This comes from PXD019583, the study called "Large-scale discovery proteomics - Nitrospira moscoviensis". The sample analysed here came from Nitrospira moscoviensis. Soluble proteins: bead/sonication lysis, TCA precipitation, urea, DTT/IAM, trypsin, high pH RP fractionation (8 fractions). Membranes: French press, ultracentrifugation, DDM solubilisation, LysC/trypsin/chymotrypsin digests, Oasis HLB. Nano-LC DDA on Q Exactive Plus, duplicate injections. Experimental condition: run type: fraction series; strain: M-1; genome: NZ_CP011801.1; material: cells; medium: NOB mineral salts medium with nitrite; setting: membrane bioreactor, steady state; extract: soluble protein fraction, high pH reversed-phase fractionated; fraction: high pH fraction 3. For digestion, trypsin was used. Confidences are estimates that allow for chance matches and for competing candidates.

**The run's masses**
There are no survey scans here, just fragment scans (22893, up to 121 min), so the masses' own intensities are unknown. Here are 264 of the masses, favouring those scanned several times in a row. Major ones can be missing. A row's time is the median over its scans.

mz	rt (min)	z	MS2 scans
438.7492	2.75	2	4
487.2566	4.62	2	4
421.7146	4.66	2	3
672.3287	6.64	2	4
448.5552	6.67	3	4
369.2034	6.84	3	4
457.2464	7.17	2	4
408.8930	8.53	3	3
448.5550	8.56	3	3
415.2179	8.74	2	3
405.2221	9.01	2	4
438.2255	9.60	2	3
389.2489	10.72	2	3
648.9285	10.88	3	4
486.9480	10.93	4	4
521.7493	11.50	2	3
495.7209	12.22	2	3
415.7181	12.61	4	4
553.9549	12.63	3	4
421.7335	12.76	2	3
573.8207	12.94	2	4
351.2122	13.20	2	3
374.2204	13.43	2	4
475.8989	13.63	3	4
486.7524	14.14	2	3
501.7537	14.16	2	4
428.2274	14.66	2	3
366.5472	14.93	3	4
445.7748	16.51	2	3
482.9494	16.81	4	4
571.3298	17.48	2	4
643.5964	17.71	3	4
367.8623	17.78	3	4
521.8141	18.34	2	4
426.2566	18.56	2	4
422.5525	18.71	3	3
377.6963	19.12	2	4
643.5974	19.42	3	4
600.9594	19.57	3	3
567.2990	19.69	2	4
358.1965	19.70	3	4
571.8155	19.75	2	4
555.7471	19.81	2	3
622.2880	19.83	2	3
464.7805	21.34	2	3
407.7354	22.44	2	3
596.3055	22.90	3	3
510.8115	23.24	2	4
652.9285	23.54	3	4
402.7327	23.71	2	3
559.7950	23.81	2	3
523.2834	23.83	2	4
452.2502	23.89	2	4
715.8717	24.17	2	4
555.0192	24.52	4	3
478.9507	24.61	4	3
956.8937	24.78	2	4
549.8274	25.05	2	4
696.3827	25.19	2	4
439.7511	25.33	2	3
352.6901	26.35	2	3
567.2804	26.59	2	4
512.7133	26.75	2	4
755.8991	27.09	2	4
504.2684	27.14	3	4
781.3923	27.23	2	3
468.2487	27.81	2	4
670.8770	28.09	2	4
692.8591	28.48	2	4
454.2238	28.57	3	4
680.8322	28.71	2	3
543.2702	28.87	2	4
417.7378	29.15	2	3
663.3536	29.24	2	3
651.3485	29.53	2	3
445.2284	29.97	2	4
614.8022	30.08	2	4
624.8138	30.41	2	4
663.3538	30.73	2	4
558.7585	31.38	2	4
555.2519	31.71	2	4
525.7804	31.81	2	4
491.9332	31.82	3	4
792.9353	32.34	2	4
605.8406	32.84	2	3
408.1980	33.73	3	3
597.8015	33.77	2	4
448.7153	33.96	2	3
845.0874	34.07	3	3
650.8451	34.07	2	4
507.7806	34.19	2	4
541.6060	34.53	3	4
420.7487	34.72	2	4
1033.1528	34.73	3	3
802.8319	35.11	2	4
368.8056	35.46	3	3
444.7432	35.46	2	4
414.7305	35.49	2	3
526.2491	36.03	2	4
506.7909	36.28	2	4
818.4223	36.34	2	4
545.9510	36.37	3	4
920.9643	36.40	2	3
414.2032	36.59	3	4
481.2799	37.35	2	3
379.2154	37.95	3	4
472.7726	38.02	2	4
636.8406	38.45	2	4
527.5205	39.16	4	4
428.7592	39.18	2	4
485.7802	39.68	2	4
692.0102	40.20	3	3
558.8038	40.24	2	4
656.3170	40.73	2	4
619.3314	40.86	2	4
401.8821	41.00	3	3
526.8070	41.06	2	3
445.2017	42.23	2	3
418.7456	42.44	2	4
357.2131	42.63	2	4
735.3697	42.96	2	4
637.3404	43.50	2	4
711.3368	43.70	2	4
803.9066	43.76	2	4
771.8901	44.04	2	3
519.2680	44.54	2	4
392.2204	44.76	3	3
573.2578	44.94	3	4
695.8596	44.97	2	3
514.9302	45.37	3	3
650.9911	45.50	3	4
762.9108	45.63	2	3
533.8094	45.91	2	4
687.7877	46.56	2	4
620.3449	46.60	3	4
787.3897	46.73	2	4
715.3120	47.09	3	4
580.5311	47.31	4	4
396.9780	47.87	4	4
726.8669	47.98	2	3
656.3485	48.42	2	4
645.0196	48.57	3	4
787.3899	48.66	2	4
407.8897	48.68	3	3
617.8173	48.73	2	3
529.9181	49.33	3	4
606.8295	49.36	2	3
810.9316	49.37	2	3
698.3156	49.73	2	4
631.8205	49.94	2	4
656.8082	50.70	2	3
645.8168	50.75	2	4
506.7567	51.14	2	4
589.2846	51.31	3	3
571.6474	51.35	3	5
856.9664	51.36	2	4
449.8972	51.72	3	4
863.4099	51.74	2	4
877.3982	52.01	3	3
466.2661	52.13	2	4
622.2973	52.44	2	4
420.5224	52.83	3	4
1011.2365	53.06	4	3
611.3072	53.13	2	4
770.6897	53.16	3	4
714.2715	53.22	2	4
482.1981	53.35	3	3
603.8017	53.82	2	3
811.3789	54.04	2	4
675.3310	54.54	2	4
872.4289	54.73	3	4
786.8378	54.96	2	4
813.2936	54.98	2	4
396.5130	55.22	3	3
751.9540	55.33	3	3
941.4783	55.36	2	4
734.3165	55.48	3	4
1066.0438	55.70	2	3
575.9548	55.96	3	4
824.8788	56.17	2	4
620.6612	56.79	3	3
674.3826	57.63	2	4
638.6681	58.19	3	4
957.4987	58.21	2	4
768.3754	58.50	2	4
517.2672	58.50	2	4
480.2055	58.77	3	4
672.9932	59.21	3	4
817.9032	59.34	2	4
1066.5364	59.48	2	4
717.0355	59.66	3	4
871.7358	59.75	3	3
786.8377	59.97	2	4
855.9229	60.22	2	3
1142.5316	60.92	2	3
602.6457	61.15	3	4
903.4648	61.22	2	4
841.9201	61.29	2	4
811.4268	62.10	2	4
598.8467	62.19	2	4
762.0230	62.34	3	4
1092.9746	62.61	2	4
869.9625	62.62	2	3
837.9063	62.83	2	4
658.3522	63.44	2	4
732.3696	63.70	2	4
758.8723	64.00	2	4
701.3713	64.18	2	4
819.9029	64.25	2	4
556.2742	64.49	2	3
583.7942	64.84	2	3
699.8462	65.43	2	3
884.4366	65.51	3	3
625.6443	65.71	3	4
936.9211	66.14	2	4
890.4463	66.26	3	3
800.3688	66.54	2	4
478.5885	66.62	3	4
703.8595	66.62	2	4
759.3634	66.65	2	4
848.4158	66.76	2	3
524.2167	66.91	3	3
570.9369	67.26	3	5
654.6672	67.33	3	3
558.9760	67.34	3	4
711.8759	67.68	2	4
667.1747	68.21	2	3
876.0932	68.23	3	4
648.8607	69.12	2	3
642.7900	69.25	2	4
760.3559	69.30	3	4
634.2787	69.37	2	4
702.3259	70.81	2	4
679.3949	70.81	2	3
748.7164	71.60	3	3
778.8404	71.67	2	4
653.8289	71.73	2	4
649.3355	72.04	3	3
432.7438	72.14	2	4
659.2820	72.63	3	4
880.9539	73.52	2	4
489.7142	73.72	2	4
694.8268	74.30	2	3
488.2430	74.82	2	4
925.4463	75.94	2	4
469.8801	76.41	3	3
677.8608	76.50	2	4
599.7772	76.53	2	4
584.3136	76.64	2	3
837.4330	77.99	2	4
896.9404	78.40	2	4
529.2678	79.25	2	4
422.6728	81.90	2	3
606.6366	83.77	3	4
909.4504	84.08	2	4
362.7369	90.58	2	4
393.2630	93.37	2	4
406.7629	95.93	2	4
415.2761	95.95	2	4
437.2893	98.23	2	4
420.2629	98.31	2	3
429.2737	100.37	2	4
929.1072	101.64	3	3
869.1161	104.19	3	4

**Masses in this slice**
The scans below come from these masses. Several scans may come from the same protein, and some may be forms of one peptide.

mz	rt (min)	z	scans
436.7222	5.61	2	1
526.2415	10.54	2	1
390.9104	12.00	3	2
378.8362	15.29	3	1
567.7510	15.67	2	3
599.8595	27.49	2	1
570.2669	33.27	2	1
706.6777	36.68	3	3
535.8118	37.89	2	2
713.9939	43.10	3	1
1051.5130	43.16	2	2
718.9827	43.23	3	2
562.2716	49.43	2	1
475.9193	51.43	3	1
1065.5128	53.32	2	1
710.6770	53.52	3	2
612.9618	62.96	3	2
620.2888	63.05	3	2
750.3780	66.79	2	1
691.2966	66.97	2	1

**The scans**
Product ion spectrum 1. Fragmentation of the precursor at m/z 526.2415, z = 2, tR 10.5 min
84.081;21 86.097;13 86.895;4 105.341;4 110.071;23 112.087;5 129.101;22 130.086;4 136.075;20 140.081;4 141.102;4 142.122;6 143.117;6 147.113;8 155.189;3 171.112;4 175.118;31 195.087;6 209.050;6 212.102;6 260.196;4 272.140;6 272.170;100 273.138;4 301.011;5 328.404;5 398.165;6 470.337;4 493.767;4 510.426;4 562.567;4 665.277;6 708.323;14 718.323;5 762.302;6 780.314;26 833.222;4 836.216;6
Fragment assignments:
175.118  y1 +R
272.170  y2 +P
665.277  b5
780.314  b6 +D
762.302  b6-H2O
112.087  R-NH3 immonium
136.075  Y immonium
Rank 1: ETYDRDPR
Assignment confidence: probable
Lower-ranked matches: n/a

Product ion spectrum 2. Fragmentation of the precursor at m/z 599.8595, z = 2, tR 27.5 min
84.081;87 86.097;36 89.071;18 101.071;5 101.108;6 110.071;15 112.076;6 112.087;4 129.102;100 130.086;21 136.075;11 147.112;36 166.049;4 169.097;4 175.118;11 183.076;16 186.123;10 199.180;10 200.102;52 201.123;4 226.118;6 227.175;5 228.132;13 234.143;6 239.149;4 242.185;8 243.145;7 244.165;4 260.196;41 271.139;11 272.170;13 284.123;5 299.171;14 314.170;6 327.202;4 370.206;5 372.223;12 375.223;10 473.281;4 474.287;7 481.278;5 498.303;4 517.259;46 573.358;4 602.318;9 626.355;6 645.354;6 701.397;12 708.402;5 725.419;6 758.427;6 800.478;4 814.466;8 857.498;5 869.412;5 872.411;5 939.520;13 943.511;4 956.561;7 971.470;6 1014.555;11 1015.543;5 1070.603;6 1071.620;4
Fragment assignments:
147.112  y1 +K
260.196  y2 +L
375.223  y3 +D
474.287  y4 +V
573.358  y5 +V
800.478  y7 +VQ
956.561  y8 +K[+27.9949]
1070.603  y9 +N
243.145  b2 +KN
498.303  b4 +K[+27.9949]V
626.355  b5 +Q
725.419  b6 +V
939.520  b8 +VD
129.102  y1-H2O
130.086  y1-NH3
242.185  y2-H2O
226.118  b2-NH3
481.278  b4-NH3
708.402  b6-NH3
101.108  a1
314.170  int. VVD
327.202  int. VQV
370.206  int. NK[+27.9949]V
84.081  K-NH3 immonium
86.097  L/I immonium
101.071  Q immonium
Rank 1: KNK[+27.9949]VQVVDLK
Assignment confidence: probable
Lower-ranked matches: n/a

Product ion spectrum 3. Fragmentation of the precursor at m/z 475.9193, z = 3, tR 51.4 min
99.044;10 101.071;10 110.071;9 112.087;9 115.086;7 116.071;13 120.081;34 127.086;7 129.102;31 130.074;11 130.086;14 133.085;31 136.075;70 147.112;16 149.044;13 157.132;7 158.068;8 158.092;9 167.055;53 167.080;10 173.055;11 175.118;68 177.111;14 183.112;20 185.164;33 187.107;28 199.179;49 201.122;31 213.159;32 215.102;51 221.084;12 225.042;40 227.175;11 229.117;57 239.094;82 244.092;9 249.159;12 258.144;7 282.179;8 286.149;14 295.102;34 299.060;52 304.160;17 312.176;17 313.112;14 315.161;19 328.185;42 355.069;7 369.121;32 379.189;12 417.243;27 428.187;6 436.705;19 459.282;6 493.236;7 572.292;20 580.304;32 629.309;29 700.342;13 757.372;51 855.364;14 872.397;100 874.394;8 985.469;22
Fragment assignments:
175.118  y1 +R
312.176  y2 +H
572.292  y4 +PY
629.309  y5 +G
315.161  y5++
700.342  y6 +A
757.372  y7 +G
379.189  y7++
872.397  y8 +N[+0.9840]
436.705  y8++
985.469  y9 +I
229.117  b2 +ID
328.185  b3 +V
158.092  y1-NH3
855.364  y8-NH3
428.187  y8-NH3++
201.122  a2
244.092  int. N[+0.9840]GA
110.071  H immonium
112.087  R-NH3 immonium
136.075  Y immonium
Rank 1: IDVLIN[+0.9840]GAGPYHR
Assignment confidence: secure
Lower-ranked matches: n/a

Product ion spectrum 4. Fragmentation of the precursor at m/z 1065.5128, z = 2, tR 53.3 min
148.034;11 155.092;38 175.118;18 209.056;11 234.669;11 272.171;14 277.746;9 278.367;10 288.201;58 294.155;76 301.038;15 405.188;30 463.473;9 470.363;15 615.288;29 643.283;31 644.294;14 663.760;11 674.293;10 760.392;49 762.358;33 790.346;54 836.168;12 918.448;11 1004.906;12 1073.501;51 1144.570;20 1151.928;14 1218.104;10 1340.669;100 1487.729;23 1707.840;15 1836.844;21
Fragment assignments:
175.118  y1 +R
288.201  y2 +I
760.392  y6
1073.501  y9 +PTD
1144.570  y10 +A
1340.669  y12 +PV
1487.729  y13 +F
1707.840  y15 +GY
1836.844  y16 +E
294.155  b2 +HK[+27.9949]
643.283  b5 +EGY
790.346  b6 +F
405.188  b3-H2O
615.288  a5
762.358  a6
Rank 1: HK[+27.9949]EGYFPVAPTDTQQDIR
Assignment confidence: favoured
Lower-ranked matches: [+27.9949]-HKEGYFPVAPTDTQQDIR (outside chance)
The doubt is over which residue is modified.

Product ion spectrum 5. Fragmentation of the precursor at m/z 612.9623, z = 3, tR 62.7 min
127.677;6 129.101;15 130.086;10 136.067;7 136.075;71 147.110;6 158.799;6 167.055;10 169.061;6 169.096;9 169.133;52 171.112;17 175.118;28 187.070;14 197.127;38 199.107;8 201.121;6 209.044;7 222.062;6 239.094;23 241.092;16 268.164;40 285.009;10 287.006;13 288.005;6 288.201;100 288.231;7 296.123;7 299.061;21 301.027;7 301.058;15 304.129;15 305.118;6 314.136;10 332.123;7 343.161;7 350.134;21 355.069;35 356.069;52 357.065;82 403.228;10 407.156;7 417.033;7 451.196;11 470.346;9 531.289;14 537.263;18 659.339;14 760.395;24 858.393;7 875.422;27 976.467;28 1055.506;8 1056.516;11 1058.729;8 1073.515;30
Fragment assignments:
175.118  y1 +R
288.201  y2 +I
403.228  y3 +D
531.289  y4 +Q
659.339  y5 +Q
760.395  y6 +T
875.422  y7 +D
976.467  y8 +T
1073.515  y9 +P
537.263  y9++
187.070  b2 +EG
350.134  b3 +Y
858.393  y7-NH3
1055.506  y9-H2O
169.061  b2-H2O
332.123  b3-H2O
169.096  int. AP
169.133  int. PV-CO
171.112  int. VA
197.127  int. PV
199.107  int. PT
268.164  int. PVA
296.123  int. PTD-H2O
314.136  int. PTD
136.075  Y immonium
Rank 1: EGYFPVAPTDTQQDIR
Assignment confidence: secure
Lower-ranked matches: n/a

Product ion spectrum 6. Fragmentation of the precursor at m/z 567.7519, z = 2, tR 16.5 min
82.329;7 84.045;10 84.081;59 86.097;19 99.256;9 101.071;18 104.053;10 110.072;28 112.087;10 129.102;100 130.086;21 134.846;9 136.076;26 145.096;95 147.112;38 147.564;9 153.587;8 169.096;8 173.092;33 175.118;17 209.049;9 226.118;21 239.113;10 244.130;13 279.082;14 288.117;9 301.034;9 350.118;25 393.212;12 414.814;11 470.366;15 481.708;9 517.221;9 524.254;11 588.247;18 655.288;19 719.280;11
Fragment assignments:
147.112  y1 +K
588.247  y4 +M[+15.9949]MY
719.280  y5 +M
481.708  y7++ +DK
517.221  y8++ +A
173.092  b2 +TA
288.117  b3 +D
129.102  y1-H2O
130.086  y1-NH3
524.254  y4-CH4SO
655.288  y5-CH4SO
145.096  a2
84.081  K-NH3 immonium
104.053  M immonium
136.076  Y immonium
Rank 1: TADKMM[+15.9949]MYK
Assignment confidence: uncertain
Lower-ranked matches: TADKMMM[+15.9949]YK (uncertain)
The doubt is over which residue is modified.

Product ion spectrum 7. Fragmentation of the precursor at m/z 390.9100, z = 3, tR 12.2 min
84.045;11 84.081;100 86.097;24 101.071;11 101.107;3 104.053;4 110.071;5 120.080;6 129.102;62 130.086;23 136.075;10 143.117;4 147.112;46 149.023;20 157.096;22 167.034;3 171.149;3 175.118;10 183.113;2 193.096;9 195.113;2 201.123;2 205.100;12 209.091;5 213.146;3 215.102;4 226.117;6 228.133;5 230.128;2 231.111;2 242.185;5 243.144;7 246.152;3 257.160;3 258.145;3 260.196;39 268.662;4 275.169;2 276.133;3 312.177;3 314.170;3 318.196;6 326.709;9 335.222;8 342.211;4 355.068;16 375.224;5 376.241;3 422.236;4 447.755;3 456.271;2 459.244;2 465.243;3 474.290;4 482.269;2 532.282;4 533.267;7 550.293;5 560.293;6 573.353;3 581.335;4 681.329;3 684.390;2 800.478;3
Against scan 2, the neutral mass is about 28.00 Da lighter. Shared peaks include that scan's b2, y1, y2, y3, y4, y5 and y7.
Fragment assignments:
147.112  y1 +K
260.196  y2 +L
375.224  y3 +D
474.290  y4 +V
573.353  y5 +V
800.478  y7 +VQ
243.144  b2 +KN
456.271  b8++
129.102  y1-H2O
130.086  y1-NH3
242.185  y2-H2O
684.390  y6-NH3
342.211  y6-H2O++
226.117  b2-NH3
581.335  b5-NH3
447.755  b8-NH3++
101.107  a1
314.170  int. VVD
84.045  Q-NH3 immonium
84.081  K-NH3 immonium
86.097  L/I immonium
101.071  Q immonium
Rank 1: KNKVQVVDLK
Assignment confidence: secure
Lower-ranked matches: n/a

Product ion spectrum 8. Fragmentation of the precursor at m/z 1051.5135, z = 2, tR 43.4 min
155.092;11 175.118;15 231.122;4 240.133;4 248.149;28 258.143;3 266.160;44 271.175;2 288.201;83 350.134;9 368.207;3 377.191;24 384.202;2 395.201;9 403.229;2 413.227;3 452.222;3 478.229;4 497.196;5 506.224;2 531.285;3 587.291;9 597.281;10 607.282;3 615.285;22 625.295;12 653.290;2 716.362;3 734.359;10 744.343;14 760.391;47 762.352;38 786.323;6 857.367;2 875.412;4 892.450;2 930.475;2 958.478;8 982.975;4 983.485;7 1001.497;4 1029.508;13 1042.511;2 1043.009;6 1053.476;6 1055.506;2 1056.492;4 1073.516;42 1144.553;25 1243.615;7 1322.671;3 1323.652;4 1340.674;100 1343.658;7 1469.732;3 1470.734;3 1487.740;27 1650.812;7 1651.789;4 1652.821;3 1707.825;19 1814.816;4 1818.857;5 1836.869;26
Relative to scan 5, the neutral mass is about 265.15 Da heavier. Shared peaks include scan 5's y1, y2, y3, y4, y6, y7 and y9. Moved by the same mass: that scan's b2 to 452.222 (b4 here), b3 to 615.285 (b5 here).
Fragment assignments:
175.118  y1 +R
288.201  y2 +I
403.229  y3 +D
531.285  y4 +Q
760.391  y6 +TQ
875.412  y7 +D
1073.516  y9 +PT
1144.553  y10 +A
1243.615  y11 +V
1340.674  y12 +P
1487.740  y13 +F
1650.812  y14 +Y
1707.825  y15 +G
1836.869  y16 +E
982.975  y17++ +K
266.160  b2 +HK
395.201  b3 +E
452.222  b4 +G
615.285  b5 +Y
762.352  b6 +F
958.478  b8 +PV
1029.508  b9 +A
1814.816  b16
271.175  y2-NH3
1055.506  y9-H2O
1056.492  y9-NH3
1322.671  y12-H2O
1323.652  y12-NH3
1469.732  y13-H2O
1818.857  y16-H2O
248.149  b2-H2O
377.191  b3-H2O
597.281  b5-H2O
744.343  b6-H2O
587.291  a5
734.359  a6
930.475  a8
1042.511  p-H2O++
1043.009  p-NH3++
240.133  int. KE-H2O
258.143  int. KE
350.134  int. EGY
478.229  int. KEGY
983.485  y17++ iso1
1470.734  y13-H2O iso1
Rank 1: HKEGYFPVAPTDTQQDIR
Assignment confidence: secure
Lower-ranked matches: n/a

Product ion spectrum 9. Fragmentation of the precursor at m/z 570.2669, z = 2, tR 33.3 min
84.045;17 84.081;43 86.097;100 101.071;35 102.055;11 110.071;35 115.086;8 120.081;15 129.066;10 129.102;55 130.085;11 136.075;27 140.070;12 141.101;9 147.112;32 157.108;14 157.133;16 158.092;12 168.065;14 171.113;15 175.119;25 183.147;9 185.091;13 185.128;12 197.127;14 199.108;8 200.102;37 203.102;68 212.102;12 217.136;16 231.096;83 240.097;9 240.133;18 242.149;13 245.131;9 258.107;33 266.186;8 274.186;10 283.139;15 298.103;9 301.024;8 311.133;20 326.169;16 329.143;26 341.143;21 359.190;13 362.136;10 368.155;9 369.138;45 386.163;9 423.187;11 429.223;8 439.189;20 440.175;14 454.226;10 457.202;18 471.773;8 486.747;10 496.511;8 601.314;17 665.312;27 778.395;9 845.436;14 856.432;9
Fragment assignments:
147.112  y1 +K
423.187  y3 +M[+15.9949]E
665.312  y5 +LE
778.395  y6 +I
231.096  b2 +TE
362.136  b3 +M
129.102  y1-H2O
130.085  y1-NH3
359.190  y3-CH4SO
601.314  y5-CH4SO
845.436  y7-CH4SO
203.102  a2
84.045  E-H2O immonium
84.081  K-NH3 immonium
86.097  L/I immonium
102.055  E immonium
Rank 1: TEMILEM[+15.9949]EK
Assignment confidence: secure
Lower-ranked matches: n/a

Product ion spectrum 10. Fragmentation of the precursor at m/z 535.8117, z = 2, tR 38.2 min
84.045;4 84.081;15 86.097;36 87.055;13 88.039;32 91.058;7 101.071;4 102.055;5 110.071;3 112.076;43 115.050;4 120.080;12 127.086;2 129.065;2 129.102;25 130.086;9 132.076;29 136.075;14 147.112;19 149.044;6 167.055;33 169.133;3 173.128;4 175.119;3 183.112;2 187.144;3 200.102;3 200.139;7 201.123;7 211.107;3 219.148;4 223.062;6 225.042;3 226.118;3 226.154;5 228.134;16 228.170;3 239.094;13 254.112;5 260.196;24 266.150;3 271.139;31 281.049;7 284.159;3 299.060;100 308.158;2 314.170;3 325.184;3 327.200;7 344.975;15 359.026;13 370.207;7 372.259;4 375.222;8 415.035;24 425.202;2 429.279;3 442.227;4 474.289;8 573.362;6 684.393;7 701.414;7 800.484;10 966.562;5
Against scan 2, this peptide measures about 128.10 Da lighter. Recurring here: scan 2's y1, y2, y3, y4, y5 and y7. Moved by the same mass: that scan's b4 to 370.207 (b3 here).
Fragment assignments:
147.112  y1 +K
260.196  y2 +L
375.222  y3 +D
474.289  y4 +V
573.362  y5 +V
701.414  y6 +Q
800.484  y7 +V
271.139  b2 +NK[+27.9949]
370.207  b3 +V
129.102  y1-H2O
130.086  y1-NH3
684.393  y6-NH3
254.112  b2-NH3
87.055  a1
314.170  int. VVD
327.200  int. VQV
442.227  int. QVVD
84.045  Q-NH3 immonium
84.081  K-NH3 immonium
86.097  L/I immonium
88.039  D immonium
101.071  Q immonium
Rank 1: NK[+27.9949]VQVVDLK
Assignment confidence: probable
Lower-ranked matches: n/a

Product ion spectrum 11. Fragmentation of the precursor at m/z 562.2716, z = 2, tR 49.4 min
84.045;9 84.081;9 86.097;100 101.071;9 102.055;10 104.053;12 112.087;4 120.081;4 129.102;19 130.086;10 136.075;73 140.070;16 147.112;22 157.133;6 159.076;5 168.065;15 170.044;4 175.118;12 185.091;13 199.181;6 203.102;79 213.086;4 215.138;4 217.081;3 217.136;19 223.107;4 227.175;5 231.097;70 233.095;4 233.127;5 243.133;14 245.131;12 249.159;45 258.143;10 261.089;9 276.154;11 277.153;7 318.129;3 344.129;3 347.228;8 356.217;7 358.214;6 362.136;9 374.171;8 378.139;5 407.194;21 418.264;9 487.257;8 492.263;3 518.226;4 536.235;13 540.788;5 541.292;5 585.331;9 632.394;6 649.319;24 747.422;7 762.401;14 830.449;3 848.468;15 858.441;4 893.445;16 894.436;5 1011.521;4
Relative to scan 9, this peptide measures about 15.99 Da lighter. Recurring here: scan 9's b2, b3 and y1. Moved by the same mass: scan 9's y3 to 407.194, y5 to 649.319, y6 to 762.401.
Fragment assignments:
147.112  y1 +K
276.154  y2 +E
407.194  y3 +M
536.235  y4 +E
649.319  y5 +L
762.401  y6 +I
893.445  y7 +M
231.097  b2 +TE
362.136  b3 +M
129.102  y1-H2O
130.086  y1-NH3
258.143  y2-H2O
518.226  y4-H2O
213.086  b2-H2O
344.129  b3-H2O
203.102  a2
199.181  int. IL-CO
215.138  int. LE-CO
217.136  int. MI-CO
227.175  int. IL
233.095  int. EM-CO
243.133  int. LE
245.131  int. MI
261.089  int. EM
356.217  int. ILE
358.214  int. MIL
374.171  int. EMI
487.257  int. EMIL
84.045  E-H2O immonium
84.081  K-NH3 immonium
86.097  L/I immonium
102.055  E immonium
104.053  M immonium
Rank 1: TEMILEMEK
Assignment confidence: secure
Lower-ranked matches: n/a
Likely interfering peptide: LYTDTIASIK [z=2] - b2 277.153, y3 347.228, y4 418.264, y6 632.394, y7 747.422, y8 848.468

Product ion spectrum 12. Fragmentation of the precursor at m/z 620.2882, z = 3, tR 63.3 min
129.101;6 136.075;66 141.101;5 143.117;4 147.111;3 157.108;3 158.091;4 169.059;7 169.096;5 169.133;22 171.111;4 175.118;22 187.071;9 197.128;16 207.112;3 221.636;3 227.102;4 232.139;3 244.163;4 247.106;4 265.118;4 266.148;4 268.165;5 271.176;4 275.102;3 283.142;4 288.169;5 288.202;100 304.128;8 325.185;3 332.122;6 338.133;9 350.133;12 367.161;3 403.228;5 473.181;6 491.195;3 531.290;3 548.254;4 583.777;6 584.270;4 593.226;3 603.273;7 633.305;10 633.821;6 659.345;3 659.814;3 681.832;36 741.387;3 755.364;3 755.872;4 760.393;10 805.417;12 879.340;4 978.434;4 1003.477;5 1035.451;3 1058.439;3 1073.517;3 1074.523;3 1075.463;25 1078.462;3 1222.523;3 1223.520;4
Compared with scan 5, this peptide measures about 21.98 Da heavier. The peaks in common include scan 5's b2, b3, y1, y2, y3, y4, y5 and y6. Moved by the same mass, divided by the ion's charge: that scan's y9++ to 548.254.
Fragment assignments:
175.118  y1 +R
288.202  y2 +I
403.228  y3 +D
531.290  y4 +Q
266.148  y4++
659.345  y5 +Q
760.393  y6 +T
548.254  y9++ +PTD[+21.9819]
583.777  y10++ +A
633.305  y11++ +V
681.832  y12++ +P
755.364  y13++ +F
187.071  b2 +EG
350.133  b3 +Y
157.108  y1-H2O
158.091  y1-NH3
271.176  y2-NH3
1078.462  y9-NH3
169.059  b2-H2O
332.122  b3-H2O
141.101  int. AP-CO
143.117  int. VA-CO
169.096  int. AP
169.133  int. PV-CO
171.111  int. VA
197.128  int. PV
268.165  int. PVA
603.273  int. PVAPTD[+21.9819]
136.075  Y immonium
Rank 1: EGYFPVAPTDTQQDIR, carrying a sodium ion in place of a proton (+21.982 Da) at an undetermined site
Assignment confidence: probable
Lower-ranked matches: n/a

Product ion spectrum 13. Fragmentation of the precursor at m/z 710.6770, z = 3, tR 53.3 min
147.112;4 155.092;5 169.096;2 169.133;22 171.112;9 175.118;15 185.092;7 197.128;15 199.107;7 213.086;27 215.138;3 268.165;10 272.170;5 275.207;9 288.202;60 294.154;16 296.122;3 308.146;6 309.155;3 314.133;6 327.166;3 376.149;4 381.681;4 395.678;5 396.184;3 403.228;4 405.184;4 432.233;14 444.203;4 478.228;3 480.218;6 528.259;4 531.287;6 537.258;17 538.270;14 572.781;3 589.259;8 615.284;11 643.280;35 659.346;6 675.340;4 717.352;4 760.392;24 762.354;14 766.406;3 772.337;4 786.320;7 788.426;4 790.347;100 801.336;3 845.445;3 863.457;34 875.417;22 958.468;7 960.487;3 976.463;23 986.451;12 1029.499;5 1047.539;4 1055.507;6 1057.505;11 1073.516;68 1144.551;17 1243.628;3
Compared with scan 8, the neutral mass is about 28.00 Da heavier. Shared peaks include that scan's y2, y3, y4, y6, y7, y9, y10 and y11. Shifted by that mass: that scan's b2 to 294.154, b4 to 480.218, b5 to 643.280, b6 to 790.347, b9 to 1057.505.
Fragment assignments:
175.118  y1 +R
288.202  y2 +I
403.228  y3 +D
531.287  y4 +Q
659.346  y5 +Q
760.392  y6 +T
875.417  y7 +D
976.463  y8 +T
1073.516  y9 +P
537.258  y9++
1144.551  y10 +A
572.781  y10++
1243.628  y11 +V
294.154  b2 +HK[+27.9949]
480.218  b4 +EG
643.280  b5 +Y
790.347  b6 +F
395.678  b6++
444.203  b7++ +P
1057.505  b9 +VA
1055.507  y9-H2O
528.259  y9-H2O++
405.184  b3-H2O
772.337  b6-H2O
615.284  a5
762.354  a6
169.096  int. AP
169.133  int. PV-CO
171.112  int. VA
197.128  int. PV
199.107  int. PT
268.165  int. PVA
296.122  int. PTD-H2O
314.133  int. PTD
Rank 1: HK[+27.9949]EGYFPVAPTDTQQDIR
Assignment confidence: probable
Lower-ranked matches: n/a

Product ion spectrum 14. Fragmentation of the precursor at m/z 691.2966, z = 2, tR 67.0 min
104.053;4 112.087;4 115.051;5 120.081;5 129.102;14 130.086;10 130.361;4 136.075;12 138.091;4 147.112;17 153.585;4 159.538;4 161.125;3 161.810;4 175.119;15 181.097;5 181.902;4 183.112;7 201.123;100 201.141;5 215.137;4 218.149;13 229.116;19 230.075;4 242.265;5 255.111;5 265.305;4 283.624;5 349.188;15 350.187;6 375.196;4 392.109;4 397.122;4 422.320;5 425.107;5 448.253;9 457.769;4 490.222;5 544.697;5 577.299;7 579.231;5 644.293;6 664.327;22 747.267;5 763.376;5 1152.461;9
Fragment assignments:
147.112  y1 +K
218.149  y2 +A
349.188  y3 +M
448.253  y4 +V
577.299  y5 +E
763.376  y6 +W
1152.461  y10
229.116  b2 +DL
129.102  y1-H2O
130.086  y1-NH3
201.123  a2
115.051  int. GG
230.075  int. GGD
104.053  M immonium
Rank 1: DLGGDC[+57.0215]WEVMAK isolated at M+1
Assignment confidence: secure
Lower-ranked matches: n/a

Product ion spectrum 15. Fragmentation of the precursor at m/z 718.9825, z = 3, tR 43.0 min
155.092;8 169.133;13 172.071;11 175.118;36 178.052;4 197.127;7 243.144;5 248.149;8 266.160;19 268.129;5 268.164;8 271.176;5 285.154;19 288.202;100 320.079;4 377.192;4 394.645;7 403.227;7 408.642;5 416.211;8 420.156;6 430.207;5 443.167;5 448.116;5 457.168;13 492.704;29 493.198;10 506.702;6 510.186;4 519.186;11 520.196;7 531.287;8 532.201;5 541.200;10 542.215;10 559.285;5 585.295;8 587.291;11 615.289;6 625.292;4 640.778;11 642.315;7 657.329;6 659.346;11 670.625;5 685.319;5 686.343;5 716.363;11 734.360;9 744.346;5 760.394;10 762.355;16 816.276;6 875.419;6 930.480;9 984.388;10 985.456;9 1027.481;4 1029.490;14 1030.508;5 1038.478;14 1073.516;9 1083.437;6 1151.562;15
Fragment assignments: nothing assigned
Rank 1: no confident match

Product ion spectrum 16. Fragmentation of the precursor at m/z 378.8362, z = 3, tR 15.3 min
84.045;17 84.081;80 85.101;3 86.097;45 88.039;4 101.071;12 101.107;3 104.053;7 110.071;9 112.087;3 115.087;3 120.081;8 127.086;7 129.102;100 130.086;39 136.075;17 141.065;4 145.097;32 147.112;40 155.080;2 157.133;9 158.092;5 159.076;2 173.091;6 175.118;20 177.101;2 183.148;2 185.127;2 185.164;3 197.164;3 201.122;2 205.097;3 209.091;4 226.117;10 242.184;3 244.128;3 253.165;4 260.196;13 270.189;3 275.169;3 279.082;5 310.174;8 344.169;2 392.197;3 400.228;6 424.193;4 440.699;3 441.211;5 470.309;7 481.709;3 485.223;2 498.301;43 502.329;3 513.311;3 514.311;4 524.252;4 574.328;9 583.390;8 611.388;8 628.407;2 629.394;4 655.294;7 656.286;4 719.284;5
Fragment assignments:
147.112  y1 +K
310.174  y2 +Y
441.211  y3 +M
719.284  y5 +MM[+15.9949]
424.193  y6++ +K
481.709  y7++ +D
173.091  b2 +TA
129.102  y1-H2O
130.086  y1-NH3
524.252  y4-CH4SO
655.294  y5-CH4SO
392.197  y6-CH4SO++
155.080  b2-H2O
145.097  a2
84.081  K-NH3 immonium
88.039  D immonium
101.107  K immonium
104.053  M immonium
136.075  Y immonium
Rank 1: TADKMM[+15.9949]MYK
Assignment confidence: uncertain
Lower-ranked matches: TADKM[+15.9949]MMYK (uncertain)
The doubt is over which residue is modified.

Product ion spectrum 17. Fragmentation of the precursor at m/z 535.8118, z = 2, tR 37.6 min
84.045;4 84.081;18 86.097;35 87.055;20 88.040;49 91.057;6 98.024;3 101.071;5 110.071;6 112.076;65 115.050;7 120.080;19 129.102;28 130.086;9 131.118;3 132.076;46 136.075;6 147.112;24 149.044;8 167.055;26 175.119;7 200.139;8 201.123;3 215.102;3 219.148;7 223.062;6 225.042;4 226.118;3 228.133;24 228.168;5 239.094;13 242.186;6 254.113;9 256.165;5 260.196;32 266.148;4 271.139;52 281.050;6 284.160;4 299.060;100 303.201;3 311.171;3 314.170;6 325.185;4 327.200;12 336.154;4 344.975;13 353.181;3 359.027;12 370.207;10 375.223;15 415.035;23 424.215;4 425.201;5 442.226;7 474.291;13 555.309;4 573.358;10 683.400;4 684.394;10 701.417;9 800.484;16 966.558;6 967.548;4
The same precursor as scan 10. The peaks in common include scan 10's b3, y1, y2, y3, y4, y5, y6 and y7.
Fragment assignments:
147.112  y1 +K
260.196  y2 +L
375.223  y3 +D
474.291  y4 +V
573.358  y5 +V
701.417  y6 +Q
800.484  y7 +V
271.139  b2 +NK[+27.9949]
370.207  b3 +V
129.102  y1-H2O
130.086  y1-NH3
242.186  y2-H2O
683.400  y6-H2O
684.394  y6-NH3
254.113  b2-NH3
353.181  b3-NH3
87.055  a1
314.170  int. VVD
327.200  int. VQV
442.226  int. QVVD
84.045  Q-NH3 immonium
84.081  K-NH3 immonium
86.097  L/I immonium
88.040  D immonium
101.071  Q immonium
Rank 1: NK[+27.9949]VQVVDLK
Assignment confidence: probable
Lower-ranked matches: n/a

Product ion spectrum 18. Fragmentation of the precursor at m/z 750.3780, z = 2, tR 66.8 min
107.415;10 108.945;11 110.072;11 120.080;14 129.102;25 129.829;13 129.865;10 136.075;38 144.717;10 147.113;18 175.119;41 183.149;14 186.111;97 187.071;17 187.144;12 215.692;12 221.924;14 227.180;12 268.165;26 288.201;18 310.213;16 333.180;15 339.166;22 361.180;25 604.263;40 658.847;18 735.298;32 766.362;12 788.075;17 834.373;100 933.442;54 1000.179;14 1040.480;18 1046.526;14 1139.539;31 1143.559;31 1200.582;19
Fragment assignments:
175.119  y1 +R
361.180  y3 +GE
604.263  y6 +GGE
735.298  y7 +M
834.373  y8 +V
933.442  y9 +V
1046.526  y10 +L
1143.559  y11 +P
1200.582  y12 +G
187.071  b2 +EG
339.166  b4-H2O
268.165  int. LGP
310.213  int. PLV
Rank 1: EGLGPLVVMGGEGER
Assignment confidence: secure
Lower-ranked matches: n/a

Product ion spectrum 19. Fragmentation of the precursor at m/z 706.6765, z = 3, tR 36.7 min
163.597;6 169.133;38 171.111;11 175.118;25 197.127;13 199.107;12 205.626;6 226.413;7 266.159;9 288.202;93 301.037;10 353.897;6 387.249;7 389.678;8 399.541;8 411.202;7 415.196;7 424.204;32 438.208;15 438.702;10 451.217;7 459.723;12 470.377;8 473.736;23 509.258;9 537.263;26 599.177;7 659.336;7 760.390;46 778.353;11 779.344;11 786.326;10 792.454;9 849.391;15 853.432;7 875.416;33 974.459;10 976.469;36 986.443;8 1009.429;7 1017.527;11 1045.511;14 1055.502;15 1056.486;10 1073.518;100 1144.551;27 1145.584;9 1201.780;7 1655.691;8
Fragment assignments:
175.118  y1 +R
288.202  y2 +I
659.336  y5 +QQD
760.390  y6 +T
976.469  y8 +TD
1073.518  y9 +P
537.263  y9++
1144.551  y10 +A
411.202  b3 +H[+15.9949]KE
778.353  b6 +GYF
389.678  b6++
875.416  b7 +P
438.208  b7++
974.459  b8 +V
1045.511  b9 +A
1055.502  y9-H2O
1056.486  y9-NH3
849.391  b15-H2O++
169.133  int. PV-CO
171.111  int. VA
197.127  int. PV
199.107  int. PT
Rank 1: H[+15.9949]KEGYFPVAPTDTQQDIR
Assignment confidence: uncertain
Lower-ranked matches: n/a

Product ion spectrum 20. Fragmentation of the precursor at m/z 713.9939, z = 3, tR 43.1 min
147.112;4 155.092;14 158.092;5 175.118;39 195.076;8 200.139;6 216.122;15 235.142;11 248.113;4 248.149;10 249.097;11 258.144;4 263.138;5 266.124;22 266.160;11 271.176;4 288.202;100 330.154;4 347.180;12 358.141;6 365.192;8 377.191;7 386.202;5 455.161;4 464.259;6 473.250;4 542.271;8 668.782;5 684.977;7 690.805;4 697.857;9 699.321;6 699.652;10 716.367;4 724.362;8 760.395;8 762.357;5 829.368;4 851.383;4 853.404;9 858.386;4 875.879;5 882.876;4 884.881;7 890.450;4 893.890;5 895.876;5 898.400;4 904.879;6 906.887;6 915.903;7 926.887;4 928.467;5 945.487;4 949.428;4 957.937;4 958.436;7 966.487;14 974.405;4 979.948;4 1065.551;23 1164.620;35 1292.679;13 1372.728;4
Fragment assignments:
175.118  y1 +R
288.202  y2 +I
760.395  y6
266.160  b2 +HK
762.357  b6
690.805  b12++
926.887  b16++
158.092  y1-NH3
271.176  y2-NH3
386.202  y3-NH3
248.149  b2-H2O
377.191  b3-H2O
Rank 1: HKEGYFPVAPTDTQQDIR, carrying a calcium ion in place of two protons (+37.947 Da) at an undetermined site
Assignment confidence: uncertain
Lower-ranked matches: n/a

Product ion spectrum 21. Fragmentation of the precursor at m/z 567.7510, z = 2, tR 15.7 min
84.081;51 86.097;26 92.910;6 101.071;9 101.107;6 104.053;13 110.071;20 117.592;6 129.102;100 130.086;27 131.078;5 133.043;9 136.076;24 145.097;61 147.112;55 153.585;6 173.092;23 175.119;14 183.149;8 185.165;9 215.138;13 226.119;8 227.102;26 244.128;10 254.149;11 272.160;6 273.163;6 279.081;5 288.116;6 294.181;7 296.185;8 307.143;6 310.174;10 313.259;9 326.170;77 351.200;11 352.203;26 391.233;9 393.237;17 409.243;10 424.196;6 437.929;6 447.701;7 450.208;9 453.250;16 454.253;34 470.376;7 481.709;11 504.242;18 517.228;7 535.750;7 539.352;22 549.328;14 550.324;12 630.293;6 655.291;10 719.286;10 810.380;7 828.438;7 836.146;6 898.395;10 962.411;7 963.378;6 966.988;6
Fragment assignments:
147.112  y1 +K
310.174  y2 +Y
719.286  y5 +M[+15.9949]MM
424.196  y6++ +K
962.411  y7 +D
481.709  y7++
517.228  y8++ +A
173.092  b2 +TA
288.116  b3 +D
129.102  y1-H2O
130.086  y1-NH3
655.291  y5-CH4SO
630.293  b6-CH4SO
145.097  a2
535.750  p-CH4SO++
84.081  K-NH3 immonium
101.107  K immonium
104.053  M immonium
136.076  Y immonium
Rank 1: TADKM[+15.9949]MMYK
Assignment confidence: uncertain
Lower-ranked matches: TADKMM[+15.9949]MYK (outside chance); TADKMMM[+15.9949]YK (outside chance)
The doubt is over which residue is modified.

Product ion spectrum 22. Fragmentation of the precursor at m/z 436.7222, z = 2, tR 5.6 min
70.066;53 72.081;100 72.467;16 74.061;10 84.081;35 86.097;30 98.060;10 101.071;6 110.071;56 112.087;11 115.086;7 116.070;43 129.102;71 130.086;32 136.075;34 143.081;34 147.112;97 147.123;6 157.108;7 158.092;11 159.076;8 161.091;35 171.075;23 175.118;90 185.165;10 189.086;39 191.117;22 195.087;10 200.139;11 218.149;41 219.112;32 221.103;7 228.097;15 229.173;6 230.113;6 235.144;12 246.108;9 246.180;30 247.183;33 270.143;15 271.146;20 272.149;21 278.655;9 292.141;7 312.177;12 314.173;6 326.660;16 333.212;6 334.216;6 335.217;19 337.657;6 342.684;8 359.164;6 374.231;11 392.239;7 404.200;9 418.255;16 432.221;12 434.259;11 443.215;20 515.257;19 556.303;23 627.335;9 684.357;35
Fragment assignments:
175.118  y1 +R
312.177  y2 +H
443.215  y3 +M
556.303  y4 +L
278.655  y4++
627.335  y5 +A
314.173  y5++
684.357  y6 +G
342.684  y6++
189.086  b2 +ST
246.108  b3 +G
157.108  y1-H2O
158.092  y1-NH3
270.143  y4-NH3++
171.075  b2-H2O
228.097  b3-H2O
161.091  a2
230.113  int. TGA
74.061  T immonium
86.097  L/I immonium
110.071  H immonium
112.087  R-NH3 immonium
Rank 1: STGALMHR
Assignment confidence: secure
Lower-ranked matches: n/a

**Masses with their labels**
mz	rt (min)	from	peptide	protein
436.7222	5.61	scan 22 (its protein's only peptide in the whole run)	STGALMHR	queA (rests on one peptide)
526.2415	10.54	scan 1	ETYDRDPR	glnA
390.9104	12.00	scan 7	KNKVQVVDLK	glnA
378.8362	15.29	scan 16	TADKMM[+15.9949]MYK (site uncertain)	glnA
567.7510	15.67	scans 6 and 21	TADKMM[+15.9949]MYK (site uncertain)	glnA
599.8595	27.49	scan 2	KNK[+27.9949]VQVVDLK	glnA
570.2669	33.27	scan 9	TEMILEM[+15.9949]EK	glnA
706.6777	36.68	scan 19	H[+15.9949]KEGYFPVAPTDTQQDIR (only a guess)	glnA, if the peptide is right
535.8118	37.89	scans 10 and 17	NK[+27.9949]VQVVDLK	glnA
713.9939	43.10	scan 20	HKEGYFPVAPTDTQQDIR with a calcium ion in place of two protons (+37.947 Da) (unlocalised) (only a guess)	glnA, if the peptide is right
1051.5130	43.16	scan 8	HKEGYFPVAPTDTQQDIR	glnA
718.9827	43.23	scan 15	unknown	-
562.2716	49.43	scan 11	TEMILEMEK	glnA
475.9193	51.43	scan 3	IDVLIN[+0.9840]GAGPYHR	fabG
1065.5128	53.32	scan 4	HK[+27.9949]EGYFPVAPTDTQQDIR (site uncertain)	glnA
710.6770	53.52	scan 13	HK[+27.9949]EGYFPVAPTDTQQDIR	glnA
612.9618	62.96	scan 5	EGYFPVAPTDTQQDIR	glnA
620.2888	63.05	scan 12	EGYFPVAPTDTQQDIR plus a sodium ion in place of a proton (+21.982 Da), site not determined	glnA
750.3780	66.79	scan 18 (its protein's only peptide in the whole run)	EGLGPLVVMGGEGER	Putative Lipopolysaccharide heptosyltransferase II (A0A0K2GG45) (rests on one peptide)
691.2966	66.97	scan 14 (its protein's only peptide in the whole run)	DLGGDC[+57.0215]WEVMAK isolated at M+1	queA (rests on one peptide)

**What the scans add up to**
- Scans 1, 2, 4, 5, 6, 7, 8, 9, 10, 11, 12, 13, 16, 17 and 21: 7 peptides of Glutamine synthetase (glnA, A0A0K2G9R8). These scans cover residues 12-21, 99-106, 174-200 and 230-238 of its 469 residues. Scans 19 and 20 may belong here too.
- Scans 14 and 22: 2 peptides of S-adenosylmethionine:tRNA ribosyltransferase-isomerase (queA, A0A0K2G8N3). These scans cover residues 34-41 and 86-97 of its 339 residues.